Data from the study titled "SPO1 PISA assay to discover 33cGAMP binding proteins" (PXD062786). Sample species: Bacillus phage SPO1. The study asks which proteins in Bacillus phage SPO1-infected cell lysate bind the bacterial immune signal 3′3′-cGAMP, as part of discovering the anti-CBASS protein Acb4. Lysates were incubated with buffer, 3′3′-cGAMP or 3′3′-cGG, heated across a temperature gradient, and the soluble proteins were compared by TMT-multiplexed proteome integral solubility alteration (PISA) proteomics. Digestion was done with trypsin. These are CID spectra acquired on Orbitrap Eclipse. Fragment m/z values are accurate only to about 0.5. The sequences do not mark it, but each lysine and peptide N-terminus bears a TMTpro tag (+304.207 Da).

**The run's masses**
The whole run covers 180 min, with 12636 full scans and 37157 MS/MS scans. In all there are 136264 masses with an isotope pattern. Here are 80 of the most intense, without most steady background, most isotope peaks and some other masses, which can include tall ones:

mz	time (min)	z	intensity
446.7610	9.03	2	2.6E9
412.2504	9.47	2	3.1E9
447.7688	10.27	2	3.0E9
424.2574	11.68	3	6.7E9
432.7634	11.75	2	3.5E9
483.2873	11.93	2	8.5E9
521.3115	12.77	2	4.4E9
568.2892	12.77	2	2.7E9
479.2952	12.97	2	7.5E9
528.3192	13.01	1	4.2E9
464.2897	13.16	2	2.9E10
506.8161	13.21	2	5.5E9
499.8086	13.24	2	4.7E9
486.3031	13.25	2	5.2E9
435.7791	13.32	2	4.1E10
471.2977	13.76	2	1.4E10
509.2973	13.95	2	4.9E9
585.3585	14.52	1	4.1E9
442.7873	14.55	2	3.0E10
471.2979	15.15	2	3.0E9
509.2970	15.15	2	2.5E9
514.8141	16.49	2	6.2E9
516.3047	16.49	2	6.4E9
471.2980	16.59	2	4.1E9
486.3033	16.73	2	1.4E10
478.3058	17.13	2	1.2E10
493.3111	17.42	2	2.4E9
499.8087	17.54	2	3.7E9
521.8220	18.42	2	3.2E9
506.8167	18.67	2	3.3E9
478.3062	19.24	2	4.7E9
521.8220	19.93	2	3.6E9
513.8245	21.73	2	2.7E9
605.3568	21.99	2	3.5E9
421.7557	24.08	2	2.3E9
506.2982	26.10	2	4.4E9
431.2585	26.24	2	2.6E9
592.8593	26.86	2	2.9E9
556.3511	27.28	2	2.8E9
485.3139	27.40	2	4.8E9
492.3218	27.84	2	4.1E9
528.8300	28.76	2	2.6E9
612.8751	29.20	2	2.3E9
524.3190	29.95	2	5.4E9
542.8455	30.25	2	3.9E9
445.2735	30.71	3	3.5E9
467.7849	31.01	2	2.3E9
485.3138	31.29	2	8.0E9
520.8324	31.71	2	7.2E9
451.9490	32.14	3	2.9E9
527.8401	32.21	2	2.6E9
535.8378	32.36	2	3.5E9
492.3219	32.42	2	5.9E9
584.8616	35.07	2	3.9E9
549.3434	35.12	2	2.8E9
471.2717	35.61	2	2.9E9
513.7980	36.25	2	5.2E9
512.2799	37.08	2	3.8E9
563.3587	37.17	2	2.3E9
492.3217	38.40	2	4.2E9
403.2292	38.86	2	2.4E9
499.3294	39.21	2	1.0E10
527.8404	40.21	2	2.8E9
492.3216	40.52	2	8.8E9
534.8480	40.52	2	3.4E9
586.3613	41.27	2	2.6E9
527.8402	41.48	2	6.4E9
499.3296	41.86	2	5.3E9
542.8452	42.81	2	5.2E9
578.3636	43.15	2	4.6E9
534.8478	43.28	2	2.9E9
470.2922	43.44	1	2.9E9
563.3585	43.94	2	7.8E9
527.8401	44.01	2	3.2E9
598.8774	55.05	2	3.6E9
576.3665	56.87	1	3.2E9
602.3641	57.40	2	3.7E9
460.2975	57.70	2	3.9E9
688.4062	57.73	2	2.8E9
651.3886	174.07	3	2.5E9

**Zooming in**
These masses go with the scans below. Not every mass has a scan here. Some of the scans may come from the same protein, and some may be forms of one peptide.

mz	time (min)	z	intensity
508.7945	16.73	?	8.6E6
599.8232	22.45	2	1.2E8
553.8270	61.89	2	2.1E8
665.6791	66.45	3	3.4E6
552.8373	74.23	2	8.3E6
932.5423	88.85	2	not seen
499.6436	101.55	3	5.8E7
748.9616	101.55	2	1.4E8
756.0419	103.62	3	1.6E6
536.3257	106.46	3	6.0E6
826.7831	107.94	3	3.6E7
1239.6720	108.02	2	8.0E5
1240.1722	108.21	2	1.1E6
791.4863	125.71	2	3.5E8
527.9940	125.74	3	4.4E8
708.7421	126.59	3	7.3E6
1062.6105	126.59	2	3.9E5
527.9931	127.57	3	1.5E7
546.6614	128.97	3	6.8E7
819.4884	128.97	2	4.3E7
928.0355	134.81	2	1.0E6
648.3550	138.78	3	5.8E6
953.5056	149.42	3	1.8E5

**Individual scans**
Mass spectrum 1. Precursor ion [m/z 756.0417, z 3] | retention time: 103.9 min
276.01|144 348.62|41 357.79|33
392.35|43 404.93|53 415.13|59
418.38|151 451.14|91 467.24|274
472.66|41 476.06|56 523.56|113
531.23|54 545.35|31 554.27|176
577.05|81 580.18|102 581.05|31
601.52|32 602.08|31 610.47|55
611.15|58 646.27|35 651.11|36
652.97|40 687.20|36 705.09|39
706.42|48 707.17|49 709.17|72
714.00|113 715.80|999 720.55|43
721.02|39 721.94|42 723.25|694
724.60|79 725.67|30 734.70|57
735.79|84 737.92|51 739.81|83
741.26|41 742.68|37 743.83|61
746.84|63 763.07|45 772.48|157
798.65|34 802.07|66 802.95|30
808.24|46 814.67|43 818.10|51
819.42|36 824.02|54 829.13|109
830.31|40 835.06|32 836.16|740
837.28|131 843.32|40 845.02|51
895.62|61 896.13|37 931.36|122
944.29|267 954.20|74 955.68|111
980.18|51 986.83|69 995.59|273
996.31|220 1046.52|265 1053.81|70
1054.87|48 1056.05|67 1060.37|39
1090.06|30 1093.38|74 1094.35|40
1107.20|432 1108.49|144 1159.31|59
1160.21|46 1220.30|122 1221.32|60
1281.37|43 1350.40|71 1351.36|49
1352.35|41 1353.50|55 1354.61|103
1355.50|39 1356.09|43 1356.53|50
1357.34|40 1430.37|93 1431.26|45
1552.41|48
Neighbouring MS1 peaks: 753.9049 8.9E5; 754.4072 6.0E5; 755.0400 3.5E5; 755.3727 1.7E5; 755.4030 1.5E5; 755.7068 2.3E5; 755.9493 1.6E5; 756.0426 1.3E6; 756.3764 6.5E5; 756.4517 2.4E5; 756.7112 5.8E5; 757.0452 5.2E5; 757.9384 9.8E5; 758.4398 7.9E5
Proposed peptide: SSEDIPLIYDDHTAETR (confidence 99%)
Annotated peaks: 276.01 (y2), 404.93 (y3), 476.06 (y4), 577.05 (y5), 714.00 (y6), 829.13 (y7), 944.29 (y8), 472.66 (y8++), 1107.20 (y9), 554.27 (y9++), 1220.30 (y10), 1430.37 (y12), 715.80 (y12++), 772.48 (y13++), 723.25 (b4), 836.16 (b5), 467.24 (b6++), 523.56 (b7++), 1159.31 (b8), 1552.41 (b11), 931.36 (b14++), 995.59 (b15++), 705.09 (b4-H2O), 451.14 (a2), 580.18 (b8++ or a3), 1046.52 (b16++ or b7), 830.31 (y7 iso1), 837.28 (b5 iso1), 1160.21 (b8 iso1), 1221.32 (y10 iso1), 1431.26 (y12 iso1)

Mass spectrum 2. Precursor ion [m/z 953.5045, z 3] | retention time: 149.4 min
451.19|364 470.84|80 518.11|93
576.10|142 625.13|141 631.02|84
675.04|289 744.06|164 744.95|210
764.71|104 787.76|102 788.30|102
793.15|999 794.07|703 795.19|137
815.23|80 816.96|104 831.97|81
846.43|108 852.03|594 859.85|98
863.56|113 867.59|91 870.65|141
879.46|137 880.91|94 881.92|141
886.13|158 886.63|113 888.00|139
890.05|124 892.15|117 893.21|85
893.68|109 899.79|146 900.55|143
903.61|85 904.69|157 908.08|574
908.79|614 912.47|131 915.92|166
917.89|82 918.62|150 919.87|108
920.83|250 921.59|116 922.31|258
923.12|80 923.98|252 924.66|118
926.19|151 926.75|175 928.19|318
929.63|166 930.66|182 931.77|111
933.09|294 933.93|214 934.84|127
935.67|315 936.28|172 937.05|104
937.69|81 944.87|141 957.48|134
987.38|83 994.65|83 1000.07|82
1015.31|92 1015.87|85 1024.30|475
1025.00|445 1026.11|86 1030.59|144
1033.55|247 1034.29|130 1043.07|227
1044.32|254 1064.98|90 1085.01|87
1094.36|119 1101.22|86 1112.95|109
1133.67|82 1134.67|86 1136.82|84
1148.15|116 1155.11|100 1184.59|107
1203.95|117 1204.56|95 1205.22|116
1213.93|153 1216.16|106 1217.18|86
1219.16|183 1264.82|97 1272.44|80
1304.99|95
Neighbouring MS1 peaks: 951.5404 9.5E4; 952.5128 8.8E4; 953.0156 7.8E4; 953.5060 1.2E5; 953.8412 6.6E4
Proposed peptide: NVLIAAASGNDGEN(deam)ALSYPASSK (confidence 55%); else NVLIAAASGN(deam)DGENALSYPASSK (confidence 35%)
Same sequence; the site is what is uncertain.
Annotated peaks for the leading candidate: 451.19 (y1), 625.13 (y3), 793.15 (y5), 764.71 (y12++), 879.46 (y14++), 518.11 (b2), 631.02 (b3), 815.23 (b5), 957.48 (b7), 1044.32 (b8), 852.03 (b15++), 908.79 (b16++), 1033.55 (b18++), 1204.56 (b22++), 1024.30 (b18-H2O++)

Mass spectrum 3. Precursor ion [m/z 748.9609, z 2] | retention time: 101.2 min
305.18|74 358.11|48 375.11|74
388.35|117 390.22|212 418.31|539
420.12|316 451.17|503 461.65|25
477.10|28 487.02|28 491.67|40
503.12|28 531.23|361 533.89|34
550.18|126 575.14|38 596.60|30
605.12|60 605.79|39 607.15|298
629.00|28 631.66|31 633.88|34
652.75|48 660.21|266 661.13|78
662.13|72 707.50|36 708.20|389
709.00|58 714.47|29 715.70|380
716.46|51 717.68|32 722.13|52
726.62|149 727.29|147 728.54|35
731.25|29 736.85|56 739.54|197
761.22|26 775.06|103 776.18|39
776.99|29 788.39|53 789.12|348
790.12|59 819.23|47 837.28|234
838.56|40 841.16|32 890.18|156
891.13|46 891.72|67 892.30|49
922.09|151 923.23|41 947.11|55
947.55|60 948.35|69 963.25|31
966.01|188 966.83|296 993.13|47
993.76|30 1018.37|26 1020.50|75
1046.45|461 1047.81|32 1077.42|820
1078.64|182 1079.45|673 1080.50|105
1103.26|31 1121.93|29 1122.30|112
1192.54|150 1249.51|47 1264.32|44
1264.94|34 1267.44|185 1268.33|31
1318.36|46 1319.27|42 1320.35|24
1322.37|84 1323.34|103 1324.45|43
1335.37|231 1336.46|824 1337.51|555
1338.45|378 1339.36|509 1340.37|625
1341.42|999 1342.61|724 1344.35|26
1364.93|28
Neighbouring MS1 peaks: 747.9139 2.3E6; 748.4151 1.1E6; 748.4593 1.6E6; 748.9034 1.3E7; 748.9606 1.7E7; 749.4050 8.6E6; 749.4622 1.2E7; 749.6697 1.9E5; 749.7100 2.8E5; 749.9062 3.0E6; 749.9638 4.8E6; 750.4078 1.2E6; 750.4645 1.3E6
Proposed peptide: IIEETGVK (confidence 99%)
Annotated peaks: 451.17 (y1), 550.18 (y2), 607.15 (y3), 708.20 (y4), 837.28 (y5), 1079.45 (y7), 418.31 (b1), 531.23 (b2), 660.21 (b3), 789.12 (b4), 890.18 (b5), 947.55 (b6), 1046.45 (b7), 819.23 (y5-H2O), 948.35 (y6-H2O), 390.22 (a1), 503.12 (a2), 661.13 (b3 iso1), 709.00 (y4 iso1), 790.12 (b4 iso1), 891.13 (b5 iso1), 1080.50 (y7 iso1)

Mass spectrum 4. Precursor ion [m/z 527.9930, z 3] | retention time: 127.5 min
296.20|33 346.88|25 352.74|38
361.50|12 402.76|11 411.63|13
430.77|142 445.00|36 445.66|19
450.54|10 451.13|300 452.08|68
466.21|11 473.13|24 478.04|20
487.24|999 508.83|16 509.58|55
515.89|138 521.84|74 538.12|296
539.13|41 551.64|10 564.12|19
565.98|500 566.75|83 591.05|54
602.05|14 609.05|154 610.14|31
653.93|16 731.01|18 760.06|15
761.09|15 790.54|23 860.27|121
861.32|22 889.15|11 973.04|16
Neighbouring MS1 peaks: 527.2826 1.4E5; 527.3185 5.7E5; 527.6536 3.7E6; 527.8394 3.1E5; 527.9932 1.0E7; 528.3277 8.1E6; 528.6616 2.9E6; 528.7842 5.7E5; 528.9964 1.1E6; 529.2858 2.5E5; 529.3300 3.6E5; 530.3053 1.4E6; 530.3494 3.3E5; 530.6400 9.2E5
Proposed peptide: VVVEEIASK (confidence 98%)
Annotated peaks: 451.13 (y1), 538.12 (y2), 609.05 (y3), 860.27 (b5), 430.77 (b5++), 487.24 (b6++), 565.98 (b8++), 591.05 (y3-H2O), 352.74 (y4-H2O++), 478.04 (b6-H2O++), 521.84 (parent-H2O+++), 452.08 (y1 iso1), 539.13 (y2 iso1), 610.14 (y3 iso1), 861.32 (b5 iso1)

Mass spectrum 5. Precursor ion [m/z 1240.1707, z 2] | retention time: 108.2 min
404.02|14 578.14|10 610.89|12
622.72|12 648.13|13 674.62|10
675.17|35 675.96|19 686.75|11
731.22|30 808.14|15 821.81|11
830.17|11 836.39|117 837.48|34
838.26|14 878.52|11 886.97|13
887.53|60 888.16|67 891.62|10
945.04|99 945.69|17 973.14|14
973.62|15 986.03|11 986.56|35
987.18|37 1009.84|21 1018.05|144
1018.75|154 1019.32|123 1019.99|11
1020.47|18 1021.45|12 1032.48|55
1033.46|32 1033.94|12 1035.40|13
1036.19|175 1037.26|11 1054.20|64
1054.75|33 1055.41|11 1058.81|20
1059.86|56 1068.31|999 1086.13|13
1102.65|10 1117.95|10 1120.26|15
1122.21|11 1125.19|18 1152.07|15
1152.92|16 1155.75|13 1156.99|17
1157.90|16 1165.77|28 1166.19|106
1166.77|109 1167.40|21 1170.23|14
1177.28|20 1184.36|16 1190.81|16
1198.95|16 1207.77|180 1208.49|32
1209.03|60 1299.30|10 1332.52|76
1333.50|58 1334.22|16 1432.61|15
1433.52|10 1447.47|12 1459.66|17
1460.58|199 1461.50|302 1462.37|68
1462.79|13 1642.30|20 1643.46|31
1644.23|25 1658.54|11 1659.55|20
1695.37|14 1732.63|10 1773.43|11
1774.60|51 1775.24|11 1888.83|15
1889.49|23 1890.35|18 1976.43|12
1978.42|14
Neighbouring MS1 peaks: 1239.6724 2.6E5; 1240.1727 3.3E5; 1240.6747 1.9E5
Proposed peptide: VKPVSNVQPTDDM(ox)VPVE as its M+1 isotope (confidence 90%); else VKPVSN(deam)VQPTDDM(ox)VPVE (confidence 5%)
A deamidated peptide is hard to tell from a heavier isotope of the unmodified one.
Annotated peaks for the leading candidate: 1018.05 (y9), 836.39 (b2), 1032.48 (b4), 1332.52 (b7), 1460.58 (b8), 887.53 (b11++), 945.04 (b12++), 1018.75 (b13++), 1068.31 (b14++), 1166.19 (b16++), 837.48 (b2 iso1), 1033.46 (b4 iso1), 1333.50 (b7 iso1)

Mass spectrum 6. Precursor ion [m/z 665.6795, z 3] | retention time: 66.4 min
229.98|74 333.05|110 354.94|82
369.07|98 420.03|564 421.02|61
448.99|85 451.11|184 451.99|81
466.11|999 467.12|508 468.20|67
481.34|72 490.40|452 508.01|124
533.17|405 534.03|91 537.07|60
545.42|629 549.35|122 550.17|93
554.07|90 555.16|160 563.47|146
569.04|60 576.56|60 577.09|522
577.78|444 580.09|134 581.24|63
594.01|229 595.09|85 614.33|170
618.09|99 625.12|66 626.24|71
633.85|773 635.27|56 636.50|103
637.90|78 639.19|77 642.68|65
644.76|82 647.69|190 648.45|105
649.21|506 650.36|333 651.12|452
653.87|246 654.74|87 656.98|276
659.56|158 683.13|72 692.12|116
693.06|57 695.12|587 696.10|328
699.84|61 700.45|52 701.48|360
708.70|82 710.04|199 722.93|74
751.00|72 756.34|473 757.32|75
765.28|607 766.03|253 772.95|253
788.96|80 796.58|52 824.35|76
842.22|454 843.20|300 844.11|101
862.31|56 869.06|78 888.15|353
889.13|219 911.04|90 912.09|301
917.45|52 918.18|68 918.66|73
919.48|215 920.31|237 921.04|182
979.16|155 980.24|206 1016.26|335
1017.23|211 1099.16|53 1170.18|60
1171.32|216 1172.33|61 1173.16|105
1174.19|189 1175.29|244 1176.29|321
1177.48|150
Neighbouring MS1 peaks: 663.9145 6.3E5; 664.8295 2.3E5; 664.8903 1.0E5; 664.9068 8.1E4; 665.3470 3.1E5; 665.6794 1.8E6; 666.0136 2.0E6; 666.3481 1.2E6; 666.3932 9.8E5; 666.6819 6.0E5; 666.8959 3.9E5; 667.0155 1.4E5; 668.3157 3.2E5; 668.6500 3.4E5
Proposed peptide: DIEPEQHFTQPPPR (confidence 99%)
Annotated peaks: 369.07 (y3), 466.11 (y4), 594.01 (y5), 695.12 (y6), 842.22 (y7), 490.40 (y8++), 554.07 (y9++), 420.03 (b1), 533.17 (b2), 888.15 (b5), 1016.26 (b6), 577.09 (b7++), 651.12 (b8++), 701.48 (b9++), 765.28 (b10++), 862.31 (b12++), 911.04 (b13++), 692.12 (b9-H2O++), 756.34 (b10-H2O++), 659.56 (parent-H2O+++), 421.02 (b1 iso1), 534.03 (b2 iso1), 595.09 (y5 iso1), 696.10 (y6 iso1), 843.20 (y7 iso1), 889.13 (b5 iso1), 1017.23 (b6 iso1)

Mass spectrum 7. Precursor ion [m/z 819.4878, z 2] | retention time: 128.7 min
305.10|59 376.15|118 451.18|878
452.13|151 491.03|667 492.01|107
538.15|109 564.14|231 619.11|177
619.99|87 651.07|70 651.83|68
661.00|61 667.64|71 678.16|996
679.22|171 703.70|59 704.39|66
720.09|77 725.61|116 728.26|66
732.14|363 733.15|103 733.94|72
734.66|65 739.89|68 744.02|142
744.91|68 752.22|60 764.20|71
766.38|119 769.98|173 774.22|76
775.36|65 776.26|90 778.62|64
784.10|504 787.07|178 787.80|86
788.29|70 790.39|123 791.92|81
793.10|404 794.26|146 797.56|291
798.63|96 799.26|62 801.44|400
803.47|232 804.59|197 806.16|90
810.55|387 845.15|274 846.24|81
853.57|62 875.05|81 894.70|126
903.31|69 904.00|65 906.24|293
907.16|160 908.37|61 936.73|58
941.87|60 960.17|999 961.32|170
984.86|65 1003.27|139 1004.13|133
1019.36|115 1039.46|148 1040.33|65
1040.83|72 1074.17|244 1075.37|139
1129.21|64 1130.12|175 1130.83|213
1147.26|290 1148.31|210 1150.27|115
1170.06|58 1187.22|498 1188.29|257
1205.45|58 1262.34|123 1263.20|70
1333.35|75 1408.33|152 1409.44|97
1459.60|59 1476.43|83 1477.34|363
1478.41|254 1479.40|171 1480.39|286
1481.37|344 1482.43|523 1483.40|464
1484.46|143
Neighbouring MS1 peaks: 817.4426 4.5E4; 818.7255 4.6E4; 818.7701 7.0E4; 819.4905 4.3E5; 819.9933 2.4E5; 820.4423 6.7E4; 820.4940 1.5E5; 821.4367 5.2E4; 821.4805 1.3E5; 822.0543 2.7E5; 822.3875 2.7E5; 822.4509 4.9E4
Proposed peptide: ADQLIDNIK (confidence 99%)
Annotated peaks: 451.18 (y1), 564.14 (y2), 678.16 (y3), 793.10 (y4), 906.24 (y5), 1019.36 (y6), 1147.26 (y7), 1262.34 (y8), 376.15 (b1), 491.03 (b2), 619.11 (b3), 732.14 (b4), 845.15 (b5), 960.17 (b6), 1074.17 (b7), 1187.22 (b8), 661.00 (y3-NH3), 810.55 (parent-H2O++), 452.13 (y1 iso1), 492.01 (b2 iso1), 619.99 (b3 iso1), 679.22 (y3 iso1), 733.15 (b4 iso1), 794.26 (y4 iso1), 846.24 (b5 iso1), 907.16 (y5 iso1), 961.32 (b6 iso1), 1148.31 (y7 iso1), 1188.29 (b8 iso1), 1263.20 (y8 iso1)

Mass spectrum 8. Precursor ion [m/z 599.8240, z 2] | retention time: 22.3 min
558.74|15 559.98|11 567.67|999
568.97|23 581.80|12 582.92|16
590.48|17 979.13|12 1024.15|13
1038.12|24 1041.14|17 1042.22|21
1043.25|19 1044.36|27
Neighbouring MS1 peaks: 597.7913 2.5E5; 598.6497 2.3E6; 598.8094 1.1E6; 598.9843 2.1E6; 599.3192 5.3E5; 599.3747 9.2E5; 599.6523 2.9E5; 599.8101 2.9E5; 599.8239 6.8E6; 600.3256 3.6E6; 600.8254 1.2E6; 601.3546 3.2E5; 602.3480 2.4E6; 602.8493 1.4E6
Proposed peptide: GVVSTM(ox)ER (confidence 90%)
Annotated peaks: nothing assigned

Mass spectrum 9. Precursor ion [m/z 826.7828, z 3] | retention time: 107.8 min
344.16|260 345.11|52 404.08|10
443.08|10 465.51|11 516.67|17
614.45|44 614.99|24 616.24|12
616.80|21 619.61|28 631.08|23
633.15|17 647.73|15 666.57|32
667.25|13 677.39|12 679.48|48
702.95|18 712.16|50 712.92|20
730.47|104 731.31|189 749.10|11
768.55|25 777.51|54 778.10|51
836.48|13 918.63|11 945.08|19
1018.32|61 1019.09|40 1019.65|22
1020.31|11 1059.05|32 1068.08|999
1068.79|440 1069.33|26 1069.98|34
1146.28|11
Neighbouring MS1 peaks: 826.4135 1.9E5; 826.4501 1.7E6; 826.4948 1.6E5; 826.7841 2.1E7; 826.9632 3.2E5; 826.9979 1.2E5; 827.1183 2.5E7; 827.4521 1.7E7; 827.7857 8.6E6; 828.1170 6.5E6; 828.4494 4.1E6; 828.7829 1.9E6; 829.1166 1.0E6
Proposed peptide: VKPVSNVQPTDDM(ox)VPVE (confidence 99%)
Annotated peaks: 344.16 (y3), 1018.32 (y9), 731.31 (b8++), 1068.08 (b14++), 1059.05 (b14-H2O++)

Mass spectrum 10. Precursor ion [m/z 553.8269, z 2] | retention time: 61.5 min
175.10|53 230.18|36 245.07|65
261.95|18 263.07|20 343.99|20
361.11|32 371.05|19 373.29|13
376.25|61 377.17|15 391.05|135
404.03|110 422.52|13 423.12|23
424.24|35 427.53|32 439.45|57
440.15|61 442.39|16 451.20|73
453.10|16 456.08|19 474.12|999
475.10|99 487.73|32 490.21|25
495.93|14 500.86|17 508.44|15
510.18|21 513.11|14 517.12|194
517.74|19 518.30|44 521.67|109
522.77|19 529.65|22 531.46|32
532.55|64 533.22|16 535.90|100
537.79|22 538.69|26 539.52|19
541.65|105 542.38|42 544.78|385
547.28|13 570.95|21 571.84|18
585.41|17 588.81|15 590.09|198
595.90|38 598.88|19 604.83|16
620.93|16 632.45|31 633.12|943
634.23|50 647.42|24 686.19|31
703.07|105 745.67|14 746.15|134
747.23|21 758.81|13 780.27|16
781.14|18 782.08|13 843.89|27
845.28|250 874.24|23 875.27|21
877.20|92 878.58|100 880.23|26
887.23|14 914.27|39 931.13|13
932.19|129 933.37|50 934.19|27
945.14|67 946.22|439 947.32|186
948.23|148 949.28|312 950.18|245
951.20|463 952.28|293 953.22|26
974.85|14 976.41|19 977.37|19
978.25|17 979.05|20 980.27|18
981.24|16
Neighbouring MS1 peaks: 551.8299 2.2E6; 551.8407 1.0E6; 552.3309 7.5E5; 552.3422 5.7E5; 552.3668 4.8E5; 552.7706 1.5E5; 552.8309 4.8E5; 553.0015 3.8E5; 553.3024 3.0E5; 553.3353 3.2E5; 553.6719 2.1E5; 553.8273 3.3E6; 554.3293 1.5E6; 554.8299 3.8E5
Proposed peptide: VNDLVSR (confidence 98%)
Annotated peaks: 361.11 (y3), 474.12 (y4), 703.07 (y6), 404.03 (b1), 633.12 (b3), 746.15 (b4), 845.28 (b5), 932.19 (b6), 343.99 (y3-NH3), 686.19 (y6-NH3), 914.27 (b6-H2O), 490.21 (a2), 544.78 (parent-H2O++), 475.10 (y4 iso1), 634.23 (b3 iso1), 747.23 (b4 iso1), 933.37 (b6 iso1)

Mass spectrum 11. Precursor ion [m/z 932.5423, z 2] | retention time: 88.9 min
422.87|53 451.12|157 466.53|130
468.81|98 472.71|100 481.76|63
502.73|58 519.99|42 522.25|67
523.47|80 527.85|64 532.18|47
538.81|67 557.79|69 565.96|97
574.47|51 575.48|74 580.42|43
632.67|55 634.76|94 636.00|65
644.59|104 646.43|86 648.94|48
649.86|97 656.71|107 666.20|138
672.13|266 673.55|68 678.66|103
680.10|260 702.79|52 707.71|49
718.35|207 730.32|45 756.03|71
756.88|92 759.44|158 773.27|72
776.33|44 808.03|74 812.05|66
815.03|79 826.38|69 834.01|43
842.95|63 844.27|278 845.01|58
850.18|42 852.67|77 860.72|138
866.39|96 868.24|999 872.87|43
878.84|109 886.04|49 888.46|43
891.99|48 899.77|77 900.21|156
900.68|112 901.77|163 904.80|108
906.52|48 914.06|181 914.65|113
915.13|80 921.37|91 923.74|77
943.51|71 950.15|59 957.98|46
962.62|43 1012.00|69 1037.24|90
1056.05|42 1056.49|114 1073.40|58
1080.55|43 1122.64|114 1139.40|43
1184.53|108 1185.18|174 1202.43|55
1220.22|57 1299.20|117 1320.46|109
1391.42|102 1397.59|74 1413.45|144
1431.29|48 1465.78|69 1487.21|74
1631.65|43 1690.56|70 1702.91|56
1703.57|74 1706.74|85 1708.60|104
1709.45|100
Proposed peptide: PAATQAVLQNDK (confidence 99%)
Annotated peaks: 451.12 (y1), 565.96 (y2), 680.10 (y3), 921.37 (y5), 1320.46 (y9), 1391.42 (y10), 773.27 (b5), 844.27 (b6), 943.51 (b7), 1056.49 (b8), 1184.53 (b9), 1413.45 (b11), 1073.40 (y7-H2O), 1202.43 (y8-NH3), 826.38 (b6-H2O)

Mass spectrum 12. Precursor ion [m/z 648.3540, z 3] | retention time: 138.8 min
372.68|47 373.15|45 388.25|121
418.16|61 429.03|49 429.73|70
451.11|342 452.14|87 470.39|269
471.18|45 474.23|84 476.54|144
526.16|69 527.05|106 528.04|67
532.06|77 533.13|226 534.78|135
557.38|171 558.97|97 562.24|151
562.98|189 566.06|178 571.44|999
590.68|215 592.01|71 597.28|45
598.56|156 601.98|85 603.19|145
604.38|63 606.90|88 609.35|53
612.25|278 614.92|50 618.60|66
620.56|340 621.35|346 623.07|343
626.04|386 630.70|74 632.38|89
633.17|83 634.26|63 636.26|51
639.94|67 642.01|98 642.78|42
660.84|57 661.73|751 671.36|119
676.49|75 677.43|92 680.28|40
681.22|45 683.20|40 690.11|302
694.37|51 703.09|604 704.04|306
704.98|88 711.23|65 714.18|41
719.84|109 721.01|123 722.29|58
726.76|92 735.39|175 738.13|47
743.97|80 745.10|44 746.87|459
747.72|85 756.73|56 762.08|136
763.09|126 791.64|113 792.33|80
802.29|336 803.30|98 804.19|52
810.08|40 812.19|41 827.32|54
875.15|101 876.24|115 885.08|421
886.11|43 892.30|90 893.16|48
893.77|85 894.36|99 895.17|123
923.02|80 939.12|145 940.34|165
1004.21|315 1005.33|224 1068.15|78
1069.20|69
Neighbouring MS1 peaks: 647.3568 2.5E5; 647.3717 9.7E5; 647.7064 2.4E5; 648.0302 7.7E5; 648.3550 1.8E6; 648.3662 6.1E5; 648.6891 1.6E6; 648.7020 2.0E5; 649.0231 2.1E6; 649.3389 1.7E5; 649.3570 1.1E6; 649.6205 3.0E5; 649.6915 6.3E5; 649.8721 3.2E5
Proposed peptide: LNETIEHVTQLADR (confidence 99%)
Annotated peaks: 474.23 (y4), 601.98 (y5), 703.09 (y6), 802.29 (y7), 470.39 (y8++), 534.78 (y9++), 642.01 (y11++), 418.16 (b1), 532.06 (b2), 762.08 (b4), 1004.21 (b6), 571.44 (b7++), 621.35 (b8++), 671.36 (b9++), 735.39 (b10++), 827.32 (b12++), 885.08 (b13++), 704.04 (y6 iso1), 803.30 (y7 iso1), 1005.33 (b6 iso1)

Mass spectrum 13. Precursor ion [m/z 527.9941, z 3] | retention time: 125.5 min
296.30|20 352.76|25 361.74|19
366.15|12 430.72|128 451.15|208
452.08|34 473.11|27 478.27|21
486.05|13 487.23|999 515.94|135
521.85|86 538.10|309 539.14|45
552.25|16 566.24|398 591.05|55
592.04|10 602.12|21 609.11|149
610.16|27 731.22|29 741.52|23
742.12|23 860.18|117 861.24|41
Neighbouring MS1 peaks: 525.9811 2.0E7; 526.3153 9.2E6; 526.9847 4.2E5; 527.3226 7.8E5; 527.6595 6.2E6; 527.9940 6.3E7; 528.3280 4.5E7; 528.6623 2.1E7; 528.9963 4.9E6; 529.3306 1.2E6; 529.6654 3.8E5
Same precursor as scan 4, but 2 min earlier. Shared peaks include scan 4's b5, b5++, b6++, b8++, y1, y2 and y3.
Proposed peptide: VVVEEIASK (confidence 99%)
Annotated peaks: 451.15 (y1), 538.10 (y2), 609.11 (y3), 602.12 (b3), 731.22 (b4), 860.18 (b5), 430.72 (b5++), 487.23 (b6++), 566.24 (b8++), 591.05 (y3-H2O), 478.27 (b6-H2O++), 521.85 (parent-H2O+++), 452.08 (y1 iso1), 539.14 (y2 iso1), 592.04 (y3-H2O iso1), 610.16 (y3 iso1), 861.24 (b5 iso1)

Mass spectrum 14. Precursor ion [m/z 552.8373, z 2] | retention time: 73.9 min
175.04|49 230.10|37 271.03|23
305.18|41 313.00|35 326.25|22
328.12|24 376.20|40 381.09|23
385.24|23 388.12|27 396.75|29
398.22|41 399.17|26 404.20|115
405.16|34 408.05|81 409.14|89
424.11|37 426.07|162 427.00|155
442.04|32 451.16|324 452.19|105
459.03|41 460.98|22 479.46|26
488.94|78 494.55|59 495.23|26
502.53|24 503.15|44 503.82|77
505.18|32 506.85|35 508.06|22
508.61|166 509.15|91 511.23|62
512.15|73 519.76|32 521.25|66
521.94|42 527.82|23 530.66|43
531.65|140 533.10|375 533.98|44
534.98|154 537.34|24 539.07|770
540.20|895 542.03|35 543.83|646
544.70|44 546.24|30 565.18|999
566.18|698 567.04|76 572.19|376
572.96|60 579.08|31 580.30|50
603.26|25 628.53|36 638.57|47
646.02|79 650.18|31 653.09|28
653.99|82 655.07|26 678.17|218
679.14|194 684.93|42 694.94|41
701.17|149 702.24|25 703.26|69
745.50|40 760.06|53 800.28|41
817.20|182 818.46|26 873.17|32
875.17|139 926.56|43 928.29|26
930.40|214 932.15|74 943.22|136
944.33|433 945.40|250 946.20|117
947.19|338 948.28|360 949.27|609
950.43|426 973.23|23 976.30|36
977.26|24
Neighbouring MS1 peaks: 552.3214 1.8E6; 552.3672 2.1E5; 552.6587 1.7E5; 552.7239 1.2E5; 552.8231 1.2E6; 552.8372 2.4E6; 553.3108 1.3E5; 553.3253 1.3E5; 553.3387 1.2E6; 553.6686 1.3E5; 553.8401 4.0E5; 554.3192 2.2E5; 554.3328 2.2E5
Proposed peptide: VEIGGGIR (confidence 99%)
Annotated peaks: 175.04 (y1), 459.03 (y5), 572.19 (y6), 701.17 (y7), 404.20 (b1), 533.10 (b2), 703.26 (b4), 817.20 (b6), 930.40 (b7), 271.03 (y2-NH3), 442.04 (y5-NH3), 376.20 (a1), 505.18 (a2), 543.83 (parent-H2O++), 405.16 (b1 iso1), 533.98 (b2 iso1), 702.24 (y7 iso1)

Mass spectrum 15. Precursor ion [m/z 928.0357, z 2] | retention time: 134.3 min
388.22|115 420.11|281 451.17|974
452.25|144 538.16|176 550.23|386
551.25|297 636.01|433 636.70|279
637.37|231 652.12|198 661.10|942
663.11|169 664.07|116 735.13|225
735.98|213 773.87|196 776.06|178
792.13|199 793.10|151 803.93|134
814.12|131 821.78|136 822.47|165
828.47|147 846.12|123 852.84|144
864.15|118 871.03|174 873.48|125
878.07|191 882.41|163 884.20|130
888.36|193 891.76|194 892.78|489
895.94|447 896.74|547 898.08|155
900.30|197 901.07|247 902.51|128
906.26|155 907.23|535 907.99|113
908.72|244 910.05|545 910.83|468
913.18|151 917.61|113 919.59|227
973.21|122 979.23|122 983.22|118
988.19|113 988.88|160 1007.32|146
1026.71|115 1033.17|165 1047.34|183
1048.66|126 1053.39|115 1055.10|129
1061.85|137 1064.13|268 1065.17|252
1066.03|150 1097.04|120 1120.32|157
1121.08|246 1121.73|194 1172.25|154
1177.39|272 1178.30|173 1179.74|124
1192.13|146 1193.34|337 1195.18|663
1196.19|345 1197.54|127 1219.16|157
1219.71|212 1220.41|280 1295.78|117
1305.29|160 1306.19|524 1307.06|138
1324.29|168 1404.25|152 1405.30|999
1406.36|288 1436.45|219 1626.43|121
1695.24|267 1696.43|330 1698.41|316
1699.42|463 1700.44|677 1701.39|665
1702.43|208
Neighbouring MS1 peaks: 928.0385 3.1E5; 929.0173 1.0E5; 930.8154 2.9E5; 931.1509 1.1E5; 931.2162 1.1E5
Proposed peptide: DTDVSIEQIVK (confidence 90%)
Annotated peaks: 451.17 (y1), 550.23 (y2), 1219.71 (y8), 420.11 (b1), 735.13 (b4), 452.25 (y1 iso1)

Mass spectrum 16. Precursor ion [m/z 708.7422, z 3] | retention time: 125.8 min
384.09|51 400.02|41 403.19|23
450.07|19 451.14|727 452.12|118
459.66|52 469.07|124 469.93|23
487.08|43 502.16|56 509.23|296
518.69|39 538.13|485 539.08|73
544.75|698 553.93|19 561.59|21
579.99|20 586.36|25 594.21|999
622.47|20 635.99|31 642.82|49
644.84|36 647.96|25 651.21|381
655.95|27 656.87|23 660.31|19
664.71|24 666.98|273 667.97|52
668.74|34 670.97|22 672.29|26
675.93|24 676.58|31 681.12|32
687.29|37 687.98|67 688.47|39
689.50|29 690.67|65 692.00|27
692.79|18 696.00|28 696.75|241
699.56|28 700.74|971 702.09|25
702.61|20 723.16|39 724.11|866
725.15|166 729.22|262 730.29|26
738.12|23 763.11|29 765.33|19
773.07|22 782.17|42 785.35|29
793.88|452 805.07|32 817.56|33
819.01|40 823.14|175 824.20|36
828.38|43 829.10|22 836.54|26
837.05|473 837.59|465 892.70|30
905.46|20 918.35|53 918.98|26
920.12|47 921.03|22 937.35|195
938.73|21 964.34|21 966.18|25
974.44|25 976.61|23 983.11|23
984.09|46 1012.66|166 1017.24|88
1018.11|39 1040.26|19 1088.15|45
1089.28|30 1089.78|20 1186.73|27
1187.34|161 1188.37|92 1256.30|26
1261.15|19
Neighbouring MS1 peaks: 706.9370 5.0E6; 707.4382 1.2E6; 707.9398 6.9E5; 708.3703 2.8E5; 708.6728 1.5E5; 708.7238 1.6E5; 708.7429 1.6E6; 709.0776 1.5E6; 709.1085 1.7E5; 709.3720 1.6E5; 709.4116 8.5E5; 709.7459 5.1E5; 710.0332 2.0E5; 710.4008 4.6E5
Proposed peptide: SQGVEIVAVNVGESK (confidence 99%)
Annotated peaks: 451.14 (y1), 538.13 (y2), 666.98 (y3), 724.11 (y4), 823.14 (y5), 937.35 (y6), 469.07 (y6++), 918.35 (b6), 1017.24 (b7), 509.23 (b7++), 544.75 (b8++), 1187.34 (b9), 594.21 (b9++), 651.21 (b10++), 700.74 (b11++), 729.22 (b12++), 793.88 (b13++), 837.05 (b14++), 452.12 (y1 iso1), 539.08 (y2 iso1), 667.97 (y3 iso1), 725.15 (y4 iso1), 824.20 (y5 iso1), 1018.11 (b7 iso1), 1188.37 (b9 iso1)

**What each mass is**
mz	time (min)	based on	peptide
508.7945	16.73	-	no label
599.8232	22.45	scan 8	GVVSTM(ox)ER
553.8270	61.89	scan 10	VNDLVSR
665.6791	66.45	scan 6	DIEPEQHFTQPPPR
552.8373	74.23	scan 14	VEIGGGIR
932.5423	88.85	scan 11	PAATQAVLQNDK
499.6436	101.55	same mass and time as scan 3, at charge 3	IIEETGVK
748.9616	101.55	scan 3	IIEETGVK
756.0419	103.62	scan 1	SSEDIPLIYDDHTAETR
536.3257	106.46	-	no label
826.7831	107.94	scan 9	VKPVSNVQPTDDM(ox)VPVE
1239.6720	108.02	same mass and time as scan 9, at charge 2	VKPVSNVQPTDDM(ox)VPVE
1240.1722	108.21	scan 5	VKPVSNVQPTDDM(ox)VPVE as its M+1 isotope
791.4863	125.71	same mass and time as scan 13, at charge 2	VVVEEIASK
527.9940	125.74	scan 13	VVVEEIASK
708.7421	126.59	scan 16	SQGVEIVAVNVGESK
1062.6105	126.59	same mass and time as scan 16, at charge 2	SQGVEIVAVNVGESK
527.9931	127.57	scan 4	VVVEEIASK
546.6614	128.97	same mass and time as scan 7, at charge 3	ADQLIDNIK
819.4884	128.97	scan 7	ADQLIDNIK
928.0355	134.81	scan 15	DTDVSIEQIVK
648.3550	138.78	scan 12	LNETIEHVTQLADR
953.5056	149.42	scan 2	NVLIAAASGNDGEN(deam)ALSYPASSK (site uncertain)